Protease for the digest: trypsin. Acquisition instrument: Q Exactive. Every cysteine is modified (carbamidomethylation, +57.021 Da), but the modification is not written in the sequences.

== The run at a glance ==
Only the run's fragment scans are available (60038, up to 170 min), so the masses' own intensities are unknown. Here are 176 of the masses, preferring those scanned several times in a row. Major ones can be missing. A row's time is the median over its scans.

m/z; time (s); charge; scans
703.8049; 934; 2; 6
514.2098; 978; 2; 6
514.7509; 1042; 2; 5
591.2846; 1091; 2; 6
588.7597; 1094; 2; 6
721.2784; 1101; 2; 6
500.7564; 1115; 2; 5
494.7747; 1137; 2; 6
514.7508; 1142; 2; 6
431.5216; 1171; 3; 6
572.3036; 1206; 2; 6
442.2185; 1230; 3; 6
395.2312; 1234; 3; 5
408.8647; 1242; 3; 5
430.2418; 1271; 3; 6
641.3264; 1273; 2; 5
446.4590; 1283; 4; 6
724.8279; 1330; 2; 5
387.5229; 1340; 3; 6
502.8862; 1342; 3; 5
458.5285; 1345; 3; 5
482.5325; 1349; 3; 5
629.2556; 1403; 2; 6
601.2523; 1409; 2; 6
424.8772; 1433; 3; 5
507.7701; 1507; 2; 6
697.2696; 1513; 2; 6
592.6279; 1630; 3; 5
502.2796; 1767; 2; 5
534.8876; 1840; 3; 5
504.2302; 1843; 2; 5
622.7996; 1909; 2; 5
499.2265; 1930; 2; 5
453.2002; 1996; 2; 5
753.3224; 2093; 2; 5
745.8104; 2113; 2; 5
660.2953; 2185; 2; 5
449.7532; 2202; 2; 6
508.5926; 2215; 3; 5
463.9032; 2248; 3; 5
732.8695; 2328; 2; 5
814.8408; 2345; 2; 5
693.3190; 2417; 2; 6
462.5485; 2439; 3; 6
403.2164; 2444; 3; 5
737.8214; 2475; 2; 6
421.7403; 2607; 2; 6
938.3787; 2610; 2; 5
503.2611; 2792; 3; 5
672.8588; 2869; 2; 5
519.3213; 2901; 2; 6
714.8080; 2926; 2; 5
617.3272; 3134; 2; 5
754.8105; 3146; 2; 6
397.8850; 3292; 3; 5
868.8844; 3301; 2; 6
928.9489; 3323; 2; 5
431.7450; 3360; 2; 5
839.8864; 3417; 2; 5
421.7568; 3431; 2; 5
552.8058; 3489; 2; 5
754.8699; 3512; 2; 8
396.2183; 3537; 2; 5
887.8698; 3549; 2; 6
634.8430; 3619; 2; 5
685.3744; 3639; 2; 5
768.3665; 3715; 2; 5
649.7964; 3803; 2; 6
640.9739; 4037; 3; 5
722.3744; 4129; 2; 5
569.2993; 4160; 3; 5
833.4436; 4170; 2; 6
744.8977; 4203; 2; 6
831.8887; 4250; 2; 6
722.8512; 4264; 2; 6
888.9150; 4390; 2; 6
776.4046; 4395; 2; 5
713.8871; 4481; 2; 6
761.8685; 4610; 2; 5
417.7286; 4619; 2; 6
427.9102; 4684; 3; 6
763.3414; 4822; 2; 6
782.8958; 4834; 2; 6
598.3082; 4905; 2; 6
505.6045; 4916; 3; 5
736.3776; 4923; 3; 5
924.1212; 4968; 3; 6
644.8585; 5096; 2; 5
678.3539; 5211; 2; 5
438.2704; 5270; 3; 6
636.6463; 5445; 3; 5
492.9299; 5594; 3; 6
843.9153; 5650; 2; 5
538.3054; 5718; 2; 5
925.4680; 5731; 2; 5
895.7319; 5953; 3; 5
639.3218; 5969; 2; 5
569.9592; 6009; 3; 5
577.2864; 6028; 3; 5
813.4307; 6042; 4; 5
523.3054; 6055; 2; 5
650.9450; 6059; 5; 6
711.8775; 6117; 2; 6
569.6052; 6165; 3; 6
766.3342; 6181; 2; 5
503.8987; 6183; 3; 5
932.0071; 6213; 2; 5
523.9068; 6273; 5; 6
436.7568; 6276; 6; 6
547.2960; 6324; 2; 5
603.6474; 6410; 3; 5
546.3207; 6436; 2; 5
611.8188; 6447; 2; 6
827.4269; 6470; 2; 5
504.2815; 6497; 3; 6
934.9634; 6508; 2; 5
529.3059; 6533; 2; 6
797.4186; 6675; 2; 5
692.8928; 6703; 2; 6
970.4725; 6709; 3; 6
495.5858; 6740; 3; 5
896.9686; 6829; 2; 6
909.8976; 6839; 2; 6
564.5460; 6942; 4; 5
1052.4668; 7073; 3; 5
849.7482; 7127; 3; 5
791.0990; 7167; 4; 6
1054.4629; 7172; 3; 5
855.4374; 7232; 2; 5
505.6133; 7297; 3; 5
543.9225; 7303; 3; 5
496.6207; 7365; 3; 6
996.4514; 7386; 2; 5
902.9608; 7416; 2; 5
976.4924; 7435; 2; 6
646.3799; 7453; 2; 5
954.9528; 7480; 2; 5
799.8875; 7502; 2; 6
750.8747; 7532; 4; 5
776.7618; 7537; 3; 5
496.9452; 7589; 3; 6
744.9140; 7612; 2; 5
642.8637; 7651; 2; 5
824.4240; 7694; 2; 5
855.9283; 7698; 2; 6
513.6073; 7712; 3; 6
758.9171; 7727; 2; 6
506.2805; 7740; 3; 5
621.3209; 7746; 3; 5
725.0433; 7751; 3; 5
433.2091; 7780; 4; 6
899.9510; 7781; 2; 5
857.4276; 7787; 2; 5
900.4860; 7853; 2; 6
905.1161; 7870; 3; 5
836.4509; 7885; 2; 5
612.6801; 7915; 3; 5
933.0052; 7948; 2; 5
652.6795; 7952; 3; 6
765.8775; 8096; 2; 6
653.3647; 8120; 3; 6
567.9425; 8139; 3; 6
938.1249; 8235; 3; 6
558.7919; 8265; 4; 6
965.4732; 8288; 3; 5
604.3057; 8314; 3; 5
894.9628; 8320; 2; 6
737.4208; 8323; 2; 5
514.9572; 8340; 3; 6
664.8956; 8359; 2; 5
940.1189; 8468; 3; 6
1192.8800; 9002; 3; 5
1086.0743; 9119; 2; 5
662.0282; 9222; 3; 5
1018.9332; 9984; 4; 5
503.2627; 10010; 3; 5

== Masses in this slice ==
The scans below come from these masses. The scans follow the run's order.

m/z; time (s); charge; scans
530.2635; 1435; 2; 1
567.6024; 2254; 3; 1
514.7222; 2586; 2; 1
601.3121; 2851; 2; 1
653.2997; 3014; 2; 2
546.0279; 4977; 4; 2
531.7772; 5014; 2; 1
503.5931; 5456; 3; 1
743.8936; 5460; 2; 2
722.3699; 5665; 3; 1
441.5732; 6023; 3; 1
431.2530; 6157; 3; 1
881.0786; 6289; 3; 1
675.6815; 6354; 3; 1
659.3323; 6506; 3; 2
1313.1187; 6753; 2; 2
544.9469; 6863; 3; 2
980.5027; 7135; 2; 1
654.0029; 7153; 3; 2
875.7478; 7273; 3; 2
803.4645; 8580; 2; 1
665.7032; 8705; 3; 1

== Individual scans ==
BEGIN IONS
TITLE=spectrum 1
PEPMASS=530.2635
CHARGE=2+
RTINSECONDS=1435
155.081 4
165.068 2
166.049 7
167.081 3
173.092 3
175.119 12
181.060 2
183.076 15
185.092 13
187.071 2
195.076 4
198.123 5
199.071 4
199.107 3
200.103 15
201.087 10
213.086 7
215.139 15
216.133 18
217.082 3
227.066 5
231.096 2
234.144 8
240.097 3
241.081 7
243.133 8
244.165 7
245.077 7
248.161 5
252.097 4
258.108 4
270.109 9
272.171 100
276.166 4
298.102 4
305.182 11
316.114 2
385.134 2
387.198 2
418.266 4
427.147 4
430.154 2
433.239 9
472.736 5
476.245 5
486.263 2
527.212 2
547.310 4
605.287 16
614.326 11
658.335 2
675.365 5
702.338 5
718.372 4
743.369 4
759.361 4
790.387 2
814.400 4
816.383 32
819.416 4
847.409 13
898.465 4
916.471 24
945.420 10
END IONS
Assignment: no confident match

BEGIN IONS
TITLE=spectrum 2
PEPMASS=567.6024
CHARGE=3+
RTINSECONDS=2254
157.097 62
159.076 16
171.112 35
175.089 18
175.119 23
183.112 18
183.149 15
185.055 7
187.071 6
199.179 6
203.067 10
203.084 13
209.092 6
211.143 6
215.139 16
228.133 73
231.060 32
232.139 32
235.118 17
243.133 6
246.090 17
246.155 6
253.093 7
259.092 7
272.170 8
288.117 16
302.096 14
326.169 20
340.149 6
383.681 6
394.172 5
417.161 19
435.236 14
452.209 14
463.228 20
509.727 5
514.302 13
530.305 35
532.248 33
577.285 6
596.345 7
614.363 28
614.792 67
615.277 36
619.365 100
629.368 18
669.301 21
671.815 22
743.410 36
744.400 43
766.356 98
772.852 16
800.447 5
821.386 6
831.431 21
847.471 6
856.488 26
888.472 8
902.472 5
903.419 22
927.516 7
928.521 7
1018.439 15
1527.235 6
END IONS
Assignment: no confident match

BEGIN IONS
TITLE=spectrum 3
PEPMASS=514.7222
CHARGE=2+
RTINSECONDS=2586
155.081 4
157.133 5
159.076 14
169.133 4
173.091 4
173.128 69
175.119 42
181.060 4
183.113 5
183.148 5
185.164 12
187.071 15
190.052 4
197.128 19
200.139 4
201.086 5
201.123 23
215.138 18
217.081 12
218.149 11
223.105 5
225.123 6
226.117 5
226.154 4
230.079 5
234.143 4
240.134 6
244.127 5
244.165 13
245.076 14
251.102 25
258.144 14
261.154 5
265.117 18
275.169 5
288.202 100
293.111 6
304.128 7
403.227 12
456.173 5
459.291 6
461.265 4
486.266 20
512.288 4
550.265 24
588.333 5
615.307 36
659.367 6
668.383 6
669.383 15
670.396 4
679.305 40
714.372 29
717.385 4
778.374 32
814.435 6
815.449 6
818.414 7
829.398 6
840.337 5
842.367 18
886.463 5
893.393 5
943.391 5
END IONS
Assignment: ADYEM(ox)DIR
Match probability: 99%
Peak identities: a2 = 159.08, y1 = 175.12, b2 = 187.07, y2 = 288.20, y3 = 403.23, y4-64 = 486.27, y4 = 550.27, y5-64 = 615.31, y5 = 679.31, y6-64 = 778.37, y6 = 842.37, y7-64 = 893.39

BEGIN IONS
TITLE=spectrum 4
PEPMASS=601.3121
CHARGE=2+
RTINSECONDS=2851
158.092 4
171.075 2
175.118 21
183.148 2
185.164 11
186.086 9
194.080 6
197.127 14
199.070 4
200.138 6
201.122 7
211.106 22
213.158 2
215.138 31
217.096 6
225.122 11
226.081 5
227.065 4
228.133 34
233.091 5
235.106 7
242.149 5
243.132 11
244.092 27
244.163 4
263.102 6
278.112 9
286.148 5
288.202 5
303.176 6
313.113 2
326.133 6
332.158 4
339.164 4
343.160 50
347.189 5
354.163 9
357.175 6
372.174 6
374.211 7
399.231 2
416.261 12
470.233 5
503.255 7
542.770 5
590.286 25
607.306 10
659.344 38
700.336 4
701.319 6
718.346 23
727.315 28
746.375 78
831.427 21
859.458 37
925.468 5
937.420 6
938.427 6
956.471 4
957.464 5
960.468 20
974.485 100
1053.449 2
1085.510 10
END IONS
Assignment: VQDLSGGELQR
Match probability: 99%
Peak identities: y1-17 = 158.09, y1 = 175.12, a2 = 200.14, int(LS) = 201.12, b2-17 = 211.11, int(EL-28) = 215.14, int(EL-18) = 225.12, b2 = 228.13, int(LQ) = 242.15, int(EL) = 243.13, int(QD) = 244.09, y2-17 = 286.15, y2 = 303.18, b3-17 = 326.13, b3 = 343.16, int(QDL) = 357.18, y3-17 = 399.23, y3 = 416.26, y10-18^2 = 542.77, y6 = 659.34, y7 = 746.38, y8 = 859.46, y9-18 = 956.47, y9-17 = 957.46, y9 = 974.49, y10-17 = 1085.51

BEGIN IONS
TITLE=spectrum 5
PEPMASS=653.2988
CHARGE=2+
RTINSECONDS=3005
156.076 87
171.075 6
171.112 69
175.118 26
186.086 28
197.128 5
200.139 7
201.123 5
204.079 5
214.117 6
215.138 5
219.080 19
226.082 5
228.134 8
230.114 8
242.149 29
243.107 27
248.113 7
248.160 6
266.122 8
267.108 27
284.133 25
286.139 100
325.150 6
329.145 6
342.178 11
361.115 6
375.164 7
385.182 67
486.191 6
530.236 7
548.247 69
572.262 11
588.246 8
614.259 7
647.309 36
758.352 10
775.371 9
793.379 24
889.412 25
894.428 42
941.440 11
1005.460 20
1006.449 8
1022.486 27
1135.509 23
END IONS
Assignment: VADMNQVYTQH
Match probability: 99%
Peak identities: y1 = 156.08, b2 = 171.11, int(QV-28) = 200.14, int(QV) = 228.13, int(TQ) = 230.11, int(NQ) = 243.11, y2-18 = 266.12, y2-17 = 267.11, y2 = 284.13, b3 = 286.14, int(NQV) = 342.18, int(DMN) = 361.12, y3 = 385.18, y4-18 = 530.24, y4 = 548.25, y5 = 647.31, b7 = 758.35, y6 = 775.37, y7 = 889.41

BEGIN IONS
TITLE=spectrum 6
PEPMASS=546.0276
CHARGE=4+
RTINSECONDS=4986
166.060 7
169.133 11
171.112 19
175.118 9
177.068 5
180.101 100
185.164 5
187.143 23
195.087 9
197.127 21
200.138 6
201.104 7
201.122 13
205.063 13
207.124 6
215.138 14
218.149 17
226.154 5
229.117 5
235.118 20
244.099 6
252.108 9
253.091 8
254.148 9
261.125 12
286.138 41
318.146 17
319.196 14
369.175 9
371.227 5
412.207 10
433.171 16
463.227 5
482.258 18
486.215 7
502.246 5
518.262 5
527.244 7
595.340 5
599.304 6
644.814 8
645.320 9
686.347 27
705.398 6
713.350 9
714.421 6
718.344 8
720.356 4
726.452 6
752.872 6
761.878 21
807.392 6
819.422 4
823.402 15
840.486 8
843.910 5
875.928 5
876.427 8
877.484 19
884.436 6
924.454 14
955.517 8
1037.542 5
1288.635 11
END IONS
Assignment: IM(ox)GLDLPHGGHLTHGFYTAK
Match probability: 99%
Peak identities: b2-64 = 197.13, y2-18 = 200.14, y2-17 = 201.12, y2 = 218.15, int(HGG) = 252.11, b3-64 = 254.15, b2 = 261.13, int(GLD) = 286.14, b3 = 318.15, y3 = 319.20, y7^2 = 412.21, int(M(ox)GLD) = 433.17, int(DLPH) = 463.23, y4 = 482.26, int(PHGGH) = 486.22, b15^3 = 518.26, b6-64 = 595.34, int(PHGGHL) = 599.30, y6 = 686.35, y13^2 = 713.35, y14-18^2 = 752.87, y14^2 = 761.88, y7 = 823.40, y16^2 = 875.93, y16^2 M+1 = 876.43, y8 = 924.45, y9 = 1037.54, y12 = 1288.64

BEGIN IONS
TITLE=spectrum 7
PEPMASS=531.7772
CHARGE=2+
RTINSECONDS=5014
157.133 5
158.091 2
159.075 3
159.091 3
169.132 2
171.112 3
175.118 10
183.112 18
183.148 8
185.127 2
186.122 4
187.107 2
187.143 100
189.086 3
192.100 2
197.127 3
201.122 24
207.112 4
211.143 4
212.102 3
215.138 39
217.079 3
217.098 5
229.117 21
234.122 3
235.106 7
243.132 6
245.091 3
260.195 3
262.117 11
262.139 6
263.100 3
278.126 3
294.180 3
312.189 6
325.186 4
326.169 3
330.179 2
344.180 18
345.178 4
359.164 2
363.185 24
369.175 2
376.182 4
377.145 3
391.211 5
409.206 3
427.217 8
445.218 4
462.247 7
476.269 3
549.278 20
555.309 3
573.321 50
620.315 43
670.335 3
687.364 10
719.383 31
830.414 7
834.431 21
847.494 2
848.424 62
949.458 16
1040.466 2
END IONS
Assignment: LDFNPITDK
Match probability: 99%
Peak identities: a2 = 201.12, b2 = 229.12, y2 = 262.14, int(PIT-18) = 294.18, int(PIT) = 312.19, int(NPI) = 325.19, y3-18 = 345.18, y3 = 363.19, b3 = 376.18, int(DFN) = 377.15, y7-17^2 = 409.21, int(PITD) = 427.22, y4 = 476.27, y5-18 = 555.31, y5 = 573.32, y6-17 = 670.34, y6 = 687.36, y7 = 834.43, y8 = 949.46

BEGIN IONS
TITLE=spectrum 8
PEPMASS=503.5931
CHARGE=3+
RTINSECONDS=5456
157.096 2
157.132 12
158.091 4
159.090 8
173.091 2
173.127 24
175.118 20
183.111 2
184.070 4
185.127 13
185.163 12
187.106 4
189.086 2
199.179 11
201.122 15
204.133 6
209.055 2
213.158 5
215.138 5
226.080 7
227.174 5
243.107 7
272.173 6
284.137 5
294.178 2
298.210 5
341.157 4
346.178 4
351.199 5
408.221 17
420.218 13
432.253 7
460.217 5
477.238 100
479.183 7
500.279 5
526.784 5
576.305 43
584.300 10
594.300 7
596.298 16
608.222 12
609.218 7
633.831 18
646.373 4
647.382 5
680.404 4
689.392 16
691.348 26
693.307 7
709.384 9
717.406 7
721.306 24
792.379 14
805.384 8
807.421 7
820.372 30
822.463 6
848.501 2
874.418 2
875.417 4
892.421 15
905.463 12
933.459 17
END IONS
Assignment: NQVDELVLVGGSTR + a sodium ion in place of a proton (+21.982 Da) (site open)
Match probability: 90%
Peak identities: int(VG) = 157.10, y1-17 = 158.09, y1 = 175.12, int(LV-28) = 185.16, int(ST) = 189.09, int(LV) = 213.16, b2-17 = 226.08, b2 = 243.11, y4 = 420.22, y5 = 477.24, y10^2 = 526.78, y6 = 576.31, y11^2 = 584.30, b5 = 608.22, y12^2 = 633.83, y7 = 689.39, b6 = 721.31, a7 = 792.38, b7 = 820.37, a8 = 905.46, b8 = 933.46

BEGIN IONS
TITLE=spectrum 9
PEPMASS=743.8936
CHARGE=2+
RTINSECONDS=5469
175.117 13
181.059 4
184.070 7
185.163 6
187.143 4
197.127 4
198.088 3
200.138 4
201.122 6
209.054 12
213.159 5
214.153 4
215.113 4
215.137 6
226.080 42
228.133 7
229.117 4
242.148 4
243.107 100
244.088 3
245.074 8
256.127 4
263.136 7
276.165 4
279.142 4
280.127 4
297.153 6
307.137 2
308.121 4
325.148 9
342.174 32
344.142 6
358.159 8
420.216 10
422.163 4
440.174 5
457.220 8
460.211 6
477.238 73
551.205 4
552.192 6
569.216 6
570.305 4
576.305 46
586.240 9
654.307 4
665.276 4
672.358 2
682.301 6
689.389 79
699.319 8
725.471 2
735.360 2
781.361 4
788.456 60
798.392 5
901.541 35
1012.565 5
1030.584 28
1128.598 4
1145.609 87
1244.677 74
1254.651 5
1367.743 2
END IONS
Compared with scan 8, this peptide measures about 21.98 Da lighter. The peaks in common include that scan's b2, y1, y4, y5, y6 and y7. Moved by the same mass: scan 8's b5 to 586.24, b6 to 699.32, b7 to 798.39.
Assignment: NQVDELVLVGGSTR
Match probability: 95%
Next best: NQVDEIVLVGGSTR 5%
The sequence fits with Ile and with Leu.
Peak identities (top candidate): y1 = 175.12, int(LV-28) = 185.16, int(QV-28) = 200.14, int(LV) = 213.16, a2 = 215.11, b2-17 = 226.08, int(QV) = 228.13, b2 = 243.11, int(DE) = 245.07, y2 = 276.17, b3-17 = 325.15, b3 = 342.17, int(VDE) = 344.14, int(DEL) = 358.16, y4 = 420.22, b4-17 = 440.17, y5-17 = 460.21, y5 = 477.24, b5-17 = 569.22, y6 = 576.31, b5 = 586.24, y7-17 = 672.36, b6-17 = 682.30, y7 = 689.39, b6 = 699.32, b7-17 = 781.36, y8 = 788.46, b7 = 798.39, y9 = 901.54, y10-18 = 1012.57, y10 = 1030.58, y11 = 1145.61, y12 = 1244.68

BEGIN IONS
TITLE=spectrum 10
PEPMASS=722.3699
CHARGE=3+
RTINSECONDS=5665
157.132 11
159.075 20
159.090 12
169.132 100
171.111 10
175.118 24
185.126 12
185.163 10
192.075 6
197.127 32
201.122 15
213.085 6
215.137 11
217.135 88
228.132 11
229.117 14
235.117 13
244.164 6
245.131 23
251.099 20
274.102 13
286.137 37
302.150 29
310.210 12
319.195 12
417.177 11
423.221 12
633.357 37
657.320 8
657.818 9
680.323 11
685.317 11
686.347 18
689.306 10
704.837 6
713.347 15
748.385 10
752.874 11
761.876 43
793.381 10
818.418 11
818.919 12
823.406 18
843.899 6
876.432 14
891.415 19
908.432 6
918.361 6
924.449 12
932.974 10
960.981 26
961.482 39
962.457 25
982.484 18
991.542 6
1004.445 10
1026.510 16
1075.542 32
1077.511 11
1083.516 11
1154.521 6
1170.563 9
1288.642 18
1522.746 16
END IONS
Relative to scan 6, the neutral mass is about 15.99 Da lighter. Shared peaks include that scan's y3, y6, y7, y8, y12, y13^2 and y14^2. Moved by the same mass: scan 6's b2 to 245.13, b3 to 302.15.
Assignment: IMGLDLPHGGHLTHGFYTAK
Match probability: 99%
Peak identities: y2-17 = 201.12, a2 = 217.14, b2 = 245.13, int(GLD) = 286.14, b3 = 302.15, y3 = 319.20, int(MGLD) = 417.18, y6 = 686.35, y13-17^2 = 704.84, y13^2 = 713.35, y14-18^2 = 752.87, y14^2 = 761.88, y15^2 = 818.42, y15^2 M+1 = 818.92, y7 = 823.41, y8 = 924.45, y18^2 = 960.98, y18^2 M+1 = 961.48, y19^2 = 1026.51, y12 = 1288.64, y14 = 1522.75

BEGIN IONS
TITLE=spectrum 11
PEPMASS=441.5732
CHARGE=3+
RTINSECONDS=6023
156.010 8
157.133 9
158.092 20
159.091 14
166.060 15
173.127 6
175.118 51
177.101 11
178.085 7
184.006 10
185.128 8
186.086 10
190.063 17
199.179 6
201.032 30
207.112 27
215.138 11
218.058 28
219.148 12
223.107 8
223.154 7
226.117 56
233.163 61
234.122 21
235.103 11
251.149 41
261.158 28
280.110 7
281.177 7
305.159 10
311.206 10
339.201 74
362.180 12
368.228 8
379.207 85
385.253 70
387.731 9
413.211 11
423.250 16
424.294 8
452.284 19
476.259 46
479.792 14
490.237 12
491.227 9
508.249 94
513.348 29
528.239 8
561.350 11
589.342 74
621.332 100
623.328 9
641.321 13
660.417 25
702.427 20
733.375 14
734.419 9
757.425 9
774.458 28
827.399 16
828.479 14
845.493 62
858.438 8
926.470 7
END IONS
Assignment: GCFLANFKPLR
Match probability: 99%
Peak identities: y1-17 = 158.09, y1 = 175.12, a2 = 190.06, b2 = 218.06, y3-17 = 368.23, y3 = 385.25, y6^2 = 387.73, y7^2 = 423.25, y8^2 = 479.79, y4 = 513.35, y5 = 660.42, y6-17 = 757.43, y6 = 774.46, y7 = 845.49

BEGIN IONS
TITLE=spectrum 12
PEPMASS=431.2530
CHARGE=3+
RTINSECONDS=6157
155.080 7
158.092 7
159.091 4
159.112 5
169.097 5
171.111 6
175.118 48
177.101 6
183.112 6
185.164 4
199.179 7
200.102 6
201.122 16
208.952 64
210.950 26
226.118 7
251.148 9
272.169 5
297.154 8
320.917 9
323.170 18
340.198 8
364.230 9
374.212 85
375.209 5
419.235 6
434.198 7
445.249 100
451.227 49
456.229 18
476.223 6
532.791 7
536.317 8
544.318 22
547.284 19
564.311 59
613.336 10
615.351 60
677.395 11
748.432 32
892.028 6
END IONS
Assignment: PGPAQLLAVAGAAR
Match probability: 99%
Peak identities: b2 = 155.08, y1-17 = 158.09, int(PA) = 169.10, int(AV) = 171.11, y1 = 175.12, int(AQ) = 200.10, int(GPA) = 226.12, int(PAQ) = 297.15, b4 = 323.17, y4 = 374.21, b5-17 = 434.20, y5 = 445.25, b5 = 451.23, a6 = 536.32, y6 = 544.32, b6-17 = 547.28, b6 = 564.31, y7 = 615.35, b7 = 677.40, b8 = 748.43

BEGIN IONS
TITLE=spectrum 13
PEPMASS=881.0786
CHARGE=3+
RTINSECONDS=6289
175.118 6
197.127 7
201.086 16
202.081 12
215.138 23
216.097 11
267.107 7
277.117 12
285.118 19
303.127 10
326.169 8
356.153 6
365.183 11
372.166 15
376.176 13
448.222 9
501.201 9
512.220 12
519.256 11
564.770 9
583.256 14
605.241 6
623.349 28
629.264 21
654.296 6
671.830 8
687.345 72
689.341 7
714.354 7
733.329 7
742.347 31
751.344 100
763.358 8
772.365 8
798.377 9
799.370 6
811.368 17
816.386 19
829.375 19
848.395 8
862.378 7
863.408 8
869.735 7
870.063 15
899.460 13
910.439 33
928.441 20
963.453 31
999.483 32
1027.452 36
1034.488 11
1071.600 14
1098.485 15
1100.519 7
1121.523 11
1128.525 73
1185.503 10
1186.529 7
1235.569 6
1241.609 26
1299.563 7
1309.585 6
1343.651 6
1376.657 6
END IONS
Assignment: AFH(ox)EQLSVAEITNSAFEPASMM(ox)AK
Match probability: 70%
Peak identities: int(IT-18) = 197.13, int(AE) = 201.09, int(NS) = 202.08, int(IT) = 215.14, int(TN) = 216.10, int(FE) = 277.12, int(TNS-18) = 285.12, int(TNS) = 303.13, y3 = 365.18, b3 = 372.17, y7^2 = 376.18, b4 = 501.20, y5-64 = 519.26, b10^2 = 564.77, y5 = 583.26, int(PASMM(ox)A) = 605.24, b5 = 629.26, y6 = 654.30, b12^2 = 671.83, y7-64 = 687.35, a6 = 714.35, y7-18 = 733.33, b6 = 742.35, y7 = 751.34, b14-18^2 = 763.36, b14^2 = 772.37, b15-17^2 = 799.37, b7-18 = 811.37, y8-64 = 816.39, b7 = 829.38, y8-18 = 862.38, b8-18 = 910.44, b8 = 928.44, y9-64 = 963.45, b9 = 999.48, y9 = 1027.45, y10-64 = 1034.49, y10 = 1098.49, y11-64 = 1121.52, b10 = 1128.53, y12-64 = 1235.57, b11 = 1241.61, y12 = 1299.56

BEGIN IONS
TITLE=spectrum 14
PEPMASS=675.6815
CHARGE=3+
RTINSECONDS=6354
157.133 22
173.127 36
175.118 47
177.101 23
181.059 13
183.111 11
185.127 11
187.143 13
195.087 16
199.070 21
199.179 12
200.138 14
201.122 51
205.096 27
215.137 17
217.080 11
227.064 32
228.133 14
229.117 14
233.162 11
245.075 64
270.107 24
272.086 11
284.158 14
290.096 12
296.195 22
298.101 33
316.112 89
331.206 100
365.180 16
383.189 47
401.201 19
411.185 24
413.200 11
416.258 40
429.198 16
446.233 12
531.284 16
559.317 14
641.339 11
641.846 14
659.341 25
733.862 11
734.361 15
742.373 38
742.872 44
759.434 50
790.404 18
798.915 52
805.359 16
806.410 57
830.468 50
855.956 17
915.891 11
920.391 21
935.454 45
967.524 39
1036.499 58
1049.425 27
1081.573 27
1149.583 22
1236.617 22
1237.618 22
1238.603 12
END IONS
Assignment: EDAIISDSLNHASIIDGVR
Match probability: 99%
Peak identities: int(AI-28) = 157.13, int(IS-28) = 173.13, y1 = 175.12, int(IS-18) = 183.11, int(AI) = 185.13, int(LN-28) = 200.14, int(IS) = 201.12, a2 = 217.08, b2-18 = 227.06, int(LN) = 228.13, int(ID) = 229.12, b2 = 245.08, int(SDS-18) = 272.09, int(SDS) = 290.10, b3-18 = 298.10, b3 = 316.11, y3 = 331.21, a4 = 401.20, b4-18 = 411.19, b4 = 429.20, y4 = 446.23, y5 = 559.32, y12^2 = 641.34, y12^2 M+1 = 641.85, b14^2 = 733.86, b14^2 M+1 = 734.36, y14^2 = 742.37, y14^2 M+1 = 742.87, y7 = 759.43, b15^2 = 790.40, y15^2 = 798.92, y8 = 830.47, y9 = 967.52, y10 = 1081.57

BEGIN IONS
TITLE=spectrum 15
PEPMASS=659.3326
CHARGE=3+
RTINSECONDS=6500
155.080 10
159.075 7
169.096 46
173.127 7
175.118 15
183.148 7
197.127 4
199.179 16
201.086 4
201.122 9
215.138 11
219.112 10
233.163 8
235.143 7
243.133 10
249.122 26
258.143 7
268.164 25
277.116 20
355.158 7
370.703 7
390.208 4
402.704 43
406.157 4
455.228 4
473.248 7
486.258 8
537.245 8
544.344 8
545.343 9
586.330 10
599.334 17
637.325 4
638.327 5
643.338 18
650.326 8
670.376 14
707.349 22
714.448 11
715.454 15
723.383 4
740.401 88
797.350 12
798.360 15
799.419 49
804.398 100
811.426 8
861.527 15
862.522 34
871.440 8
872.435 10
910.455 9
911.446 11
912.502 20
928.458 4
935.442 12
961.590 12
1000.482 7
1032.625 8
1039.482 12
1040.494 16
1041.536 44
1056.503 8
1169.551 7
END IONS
Assignment: KELDIAEVE(me)MPGLM(ox)NTR
Match probability: 40%
Next best: KELDIAE(me)VEMPGLM(ox)NTR 20%
The doubt is over which residue is modified.
Peak identities (top candidate): y1 = 175.12, b2 = 258.14, int(PGL) = 268.16, y7-64^2 = 370.70, y3 = 390.21, y7^2 = 402.70, y4-64 = 473.25, b4 = 486.26, y4 = 537.25, y5-64 = 586.33, b5 = 599.33, y5 = 650.33, b6 = 670.38, y6 = 707.35, y7-64 = 740.40, b7 = 799.42, y7 = 804.40, y8-64 = 871.44, y8 = 935.44, b9 = 1041.54

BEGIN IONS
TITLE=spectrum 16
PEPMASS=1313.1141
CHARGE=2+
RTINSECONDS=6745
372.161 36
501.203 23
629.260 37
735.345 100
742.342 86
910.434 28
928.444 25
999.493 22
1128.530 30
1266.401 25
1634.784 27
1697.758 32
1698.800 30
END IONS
Assignment: AFH(ox)EQLSVAEITNSAFEPASMMAK
Match probability: 40%
Peak identities: b3 = 372.16, b4 = 501.20, b5 = 629.26, y7 = 735.35, b6 = 742.34, b8-18 = 910.43, b8 = 928.44, b9 = 999.49, b10 = 1128.53, y16 = 1697.76

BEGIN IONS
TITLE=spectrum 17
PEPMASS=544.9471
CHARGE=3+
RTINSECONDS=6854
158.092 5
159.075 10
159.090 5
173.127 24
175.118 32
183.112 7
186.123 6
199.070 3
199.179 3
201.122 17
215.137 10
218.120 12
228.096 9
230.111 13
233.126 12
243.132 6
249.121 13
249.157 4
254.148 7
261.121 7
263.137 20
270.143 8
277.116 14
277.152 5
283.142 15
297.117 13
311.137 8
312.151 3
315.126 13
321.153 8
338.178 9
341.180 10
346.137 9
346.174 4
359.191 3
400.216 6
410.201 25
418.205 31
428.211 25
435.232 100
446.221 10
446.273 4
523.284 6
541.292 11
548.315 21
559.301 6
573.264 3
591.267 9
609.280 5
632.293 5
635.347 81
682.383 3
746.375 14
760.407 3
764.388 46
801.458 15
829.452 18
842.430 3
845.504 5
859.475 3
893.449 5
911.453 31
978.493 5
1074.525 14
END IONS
Assignment: ISASSIYFESLPYR
Match probability: 99%
Peak identities: y1-17 = 158.09, int(SA) = 159.08, a2 = 173.13, y1 = 175.12, b2-18 = 183.11, b2 = 201.12, y3^2 = 218.12, int(PY-28) = 233.13, int(FE-28) = 249.12, int(IY-28) = 249.16, b3-18 = 254.15, int(PY) = 261.12, int(FE) = 277.12, int(IY) = 277.15, int(YF-28) = 283.14, int(YF) = 311.14, y2-17 = 321.15, y2 = 338.18, b4-18 = 341.18, b4 = 359.19, y3-17 = 418.21, b5-18 = 428.21, y3 = 435.23, b5 = 446.22, b6-18 = 541.29, y4 = 548.32, b6 = 559.30, y5 = 635.35, y6-18 = 746.38, y6 = 764.39, y7-18 = 893.45, y7 = 911.45, y8 = 1074.53

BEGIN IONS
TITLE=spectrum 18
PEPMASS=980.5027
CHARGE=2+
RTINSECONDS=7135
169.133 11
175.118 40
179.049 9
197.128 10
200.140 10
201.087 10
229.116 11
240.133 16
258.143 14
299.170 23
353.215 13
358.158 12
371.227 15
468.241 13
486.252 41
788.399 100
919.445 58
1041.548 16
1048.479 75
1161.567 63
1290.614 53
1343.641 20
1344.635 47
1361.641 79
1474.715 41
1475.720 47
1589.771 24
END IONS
Assignment: KELDIAEVE(me)MPGLMNTR
Match probability: 35%
Next best: KELDIAE(me)VEMPGLMNTR 10%
The doubt is over which residue is modified.
Peak identities (top candidate): y1 = 175.12, int(AE) = 201.09, int(LD) = 229.12, b2-18 = 240.13, b2 = 258.14, b3-18 = 353.22, int(ELD) = 358.16, b3 = 371.23, b4-18 = 468.24, b4 = 486.25, y7 = 788.40, y8 = 919.45, b9 = 1041.55, y10 = 1161.57, y11 = 1290.61, y12-18 = 1343.64, y12-17 = 1344.64, y12 = 1361.64, y13 = 1474.72, y13 M+1 = 1475.72, y14 = 1589.77

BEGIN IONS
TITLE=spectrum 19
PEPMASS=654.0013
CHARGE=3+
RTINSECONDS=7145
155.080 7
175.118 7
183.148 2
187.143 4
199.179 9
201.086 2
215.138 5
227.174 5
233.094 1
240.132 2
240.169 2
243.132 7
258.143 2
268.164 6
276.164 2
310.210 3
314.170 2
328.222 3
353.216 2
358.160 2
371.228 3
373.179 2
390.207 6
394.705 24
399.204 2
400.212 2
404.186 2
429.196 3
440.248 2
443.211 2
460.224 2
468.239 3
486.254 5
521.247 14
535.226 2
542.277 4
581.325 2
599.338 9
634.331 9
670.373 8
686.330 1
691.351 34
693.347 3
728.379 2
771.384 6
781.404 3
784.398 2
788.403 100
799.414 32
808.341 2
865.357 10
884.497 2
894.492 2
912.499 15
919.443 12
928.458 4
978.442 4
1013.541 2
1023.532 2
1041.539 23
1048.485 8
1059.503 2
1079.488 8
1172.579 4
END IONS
Assignment: unassigned

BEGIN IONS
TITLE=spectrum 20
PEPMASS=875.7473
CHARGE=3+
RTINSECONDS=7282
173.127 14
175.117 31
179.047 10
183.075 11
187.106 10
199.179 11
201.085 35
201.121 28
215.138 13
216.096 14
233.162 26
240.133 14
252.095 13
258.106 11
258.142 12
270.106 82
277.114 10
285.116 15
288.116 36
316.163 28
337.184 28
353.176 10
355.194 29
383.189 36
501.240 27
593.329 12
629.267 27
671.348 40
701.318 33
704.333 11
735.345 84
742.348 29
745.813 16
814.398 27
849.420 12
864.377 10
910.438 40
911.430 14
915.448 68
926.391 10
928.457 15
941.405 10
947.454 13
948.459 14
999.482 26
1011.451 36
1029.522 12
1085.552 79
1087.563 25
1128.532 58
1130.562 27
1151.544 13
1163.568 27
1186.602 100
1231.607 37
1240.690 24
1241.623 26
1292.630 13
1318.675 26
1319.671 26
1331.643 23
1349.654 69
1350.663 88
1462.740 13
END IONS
Assignment: AFH(ox)EQLSVAEITNSAFEPASMMAK
Match probability: 35%
Peak identities: y2-17 = 201.12, int(SVA-18) = 240.13, int(SVA) = 258.14, b5 = 629.27, y7 = 735.35, b6 = 742.35, b8-18 = 910.44, b8-17 = 911.43, b8 = 928.46, b9 = 999.48, y9 = 1011.45, b10 = 1128.53, y11-18 = 1151.54, b11 = 1241.62

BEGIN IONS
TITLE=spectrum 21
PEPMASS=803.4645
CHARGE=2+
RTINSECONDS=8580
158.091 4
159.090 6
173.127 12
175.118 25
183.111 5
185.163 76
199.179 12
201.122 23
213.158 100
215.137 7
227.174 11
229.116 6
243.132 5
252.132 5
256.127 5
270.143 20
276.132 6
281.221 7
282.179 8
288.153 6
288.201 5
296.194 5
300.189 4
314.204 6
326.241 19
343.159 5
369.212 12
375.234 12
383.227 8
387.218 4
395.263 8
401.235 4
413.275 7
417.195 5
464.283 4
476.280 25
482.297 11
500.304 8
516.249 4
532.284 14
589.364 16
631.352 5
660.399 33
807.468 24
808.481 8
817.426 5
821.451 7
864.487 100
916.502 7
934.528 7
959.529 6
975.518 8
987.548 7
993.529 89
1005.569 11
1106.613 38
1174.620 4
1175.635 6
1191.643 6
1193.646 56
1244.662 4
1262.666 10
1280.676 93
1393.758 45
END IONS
Assignment: VLLSSLEGFAITSIR
Match probability: 99%
Peak identities: y1-17 = 158.09, int(LS-28) = 173.13, y1 = 175.12, int(LS-18) = 183.11, a2 = 185.16, int(LL-28) = 199.18, int(LS) = 201.12, b2 = 213.16, int(IT) = 215.14, int(LL) = 227.17, int(LE) = 243.13, int(LSS-18) = 270.14, int(GFA) = 276.13, int(LSS) = 288.15, y2 = 288.20, int(LLS-18) = 296.19, int(LLS) = 314.20, b3 = 326.24, y3 = 375.23, b4-18 = 395.26, int(LLSS) = 401.24, b4 = 413.28, int(SSLE) = 417.20, y4 = 476.28, b5-18 = 482.30, b5 = 500.30, y5 = 589.36, y6 = 660.40, y7 = 807.47, y8 = 864.49, y9-18 = 975.52, y9 = 993.53, y10 = 1106.61, y11-18 = 1175.64, y11 = 1193.65, y12-18 = 1262.67, y12 = 1280.68, y13 = 1393.76

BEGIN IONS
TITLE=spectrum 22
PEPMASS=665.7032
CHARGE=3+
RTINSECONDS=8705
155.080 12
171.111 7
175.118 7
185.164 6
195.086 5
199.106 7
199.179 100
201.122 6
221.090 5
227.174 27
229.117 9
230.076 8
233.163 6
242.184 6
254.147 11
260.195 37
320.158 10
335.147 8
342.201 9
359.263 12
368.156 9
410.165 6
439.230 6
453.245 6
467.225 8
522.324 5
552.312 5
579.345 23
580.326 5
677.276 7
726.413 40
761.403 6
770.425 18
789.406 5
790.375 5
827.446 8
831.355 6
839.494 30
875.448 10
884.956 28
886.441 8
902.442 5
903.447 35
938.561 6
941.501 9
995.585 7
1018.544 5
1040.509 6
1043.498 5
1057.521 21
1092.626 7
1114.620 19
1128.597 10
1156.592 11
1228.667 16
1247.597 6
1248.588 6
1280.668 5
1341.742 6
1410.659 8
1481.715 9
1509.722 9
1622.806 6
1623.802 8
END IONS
Assignment: unassigned

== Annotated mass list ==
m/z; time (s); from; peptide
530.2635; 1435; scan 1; unassigned
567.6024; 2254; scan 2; unassigned
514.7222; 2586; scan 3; ADYEM(ox)DIR
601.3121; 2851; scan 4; VQDLSGGELQR
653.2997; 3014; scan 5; VADMNQVYTQH
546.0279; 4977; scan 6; IM(ox)GLDLPHGGHLTHGFYTAK
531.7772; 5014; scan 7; LDFNPITDK
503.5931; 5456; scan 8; NQVDELVLVGGSTR with a sodium ion in place of a proton (+21.982 Da) (unlocalised)
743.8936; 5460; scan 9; NQVDELVLVGGSTR
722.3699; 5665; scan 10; IMGLDLPHGGHLTHGFYTAK
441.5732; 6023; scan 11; GCFLANFKPLR
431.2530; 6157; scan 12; PGPAQLLAVAGAAR
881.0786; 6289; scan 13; AFH(ox)EQLSVAEITNSAFEPASMM(ox)AK (uncertain)
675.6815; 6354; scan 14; EDAIISDSLNHASIIDGVR
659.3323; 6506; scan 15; KELDIAEVE(me)MPGLM(ox)NTR (only a guess)
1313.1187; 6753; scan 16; AFH(ox)EQLSVAEITNSAFEPASMMAK (only a guess)
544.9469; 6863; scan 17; ISASSIYFESLPYR
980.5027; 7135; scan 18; KELDIAEVE(me)MPGLMNTR (only a guess)
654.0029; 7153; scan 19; unassigned
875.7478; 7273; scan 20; AFH(ox)EQLSVAEITNSAFEPASMMAK (only a guess)
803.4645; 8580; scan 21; VLLSSLEGFAITSIR
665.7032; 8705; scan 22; unassigned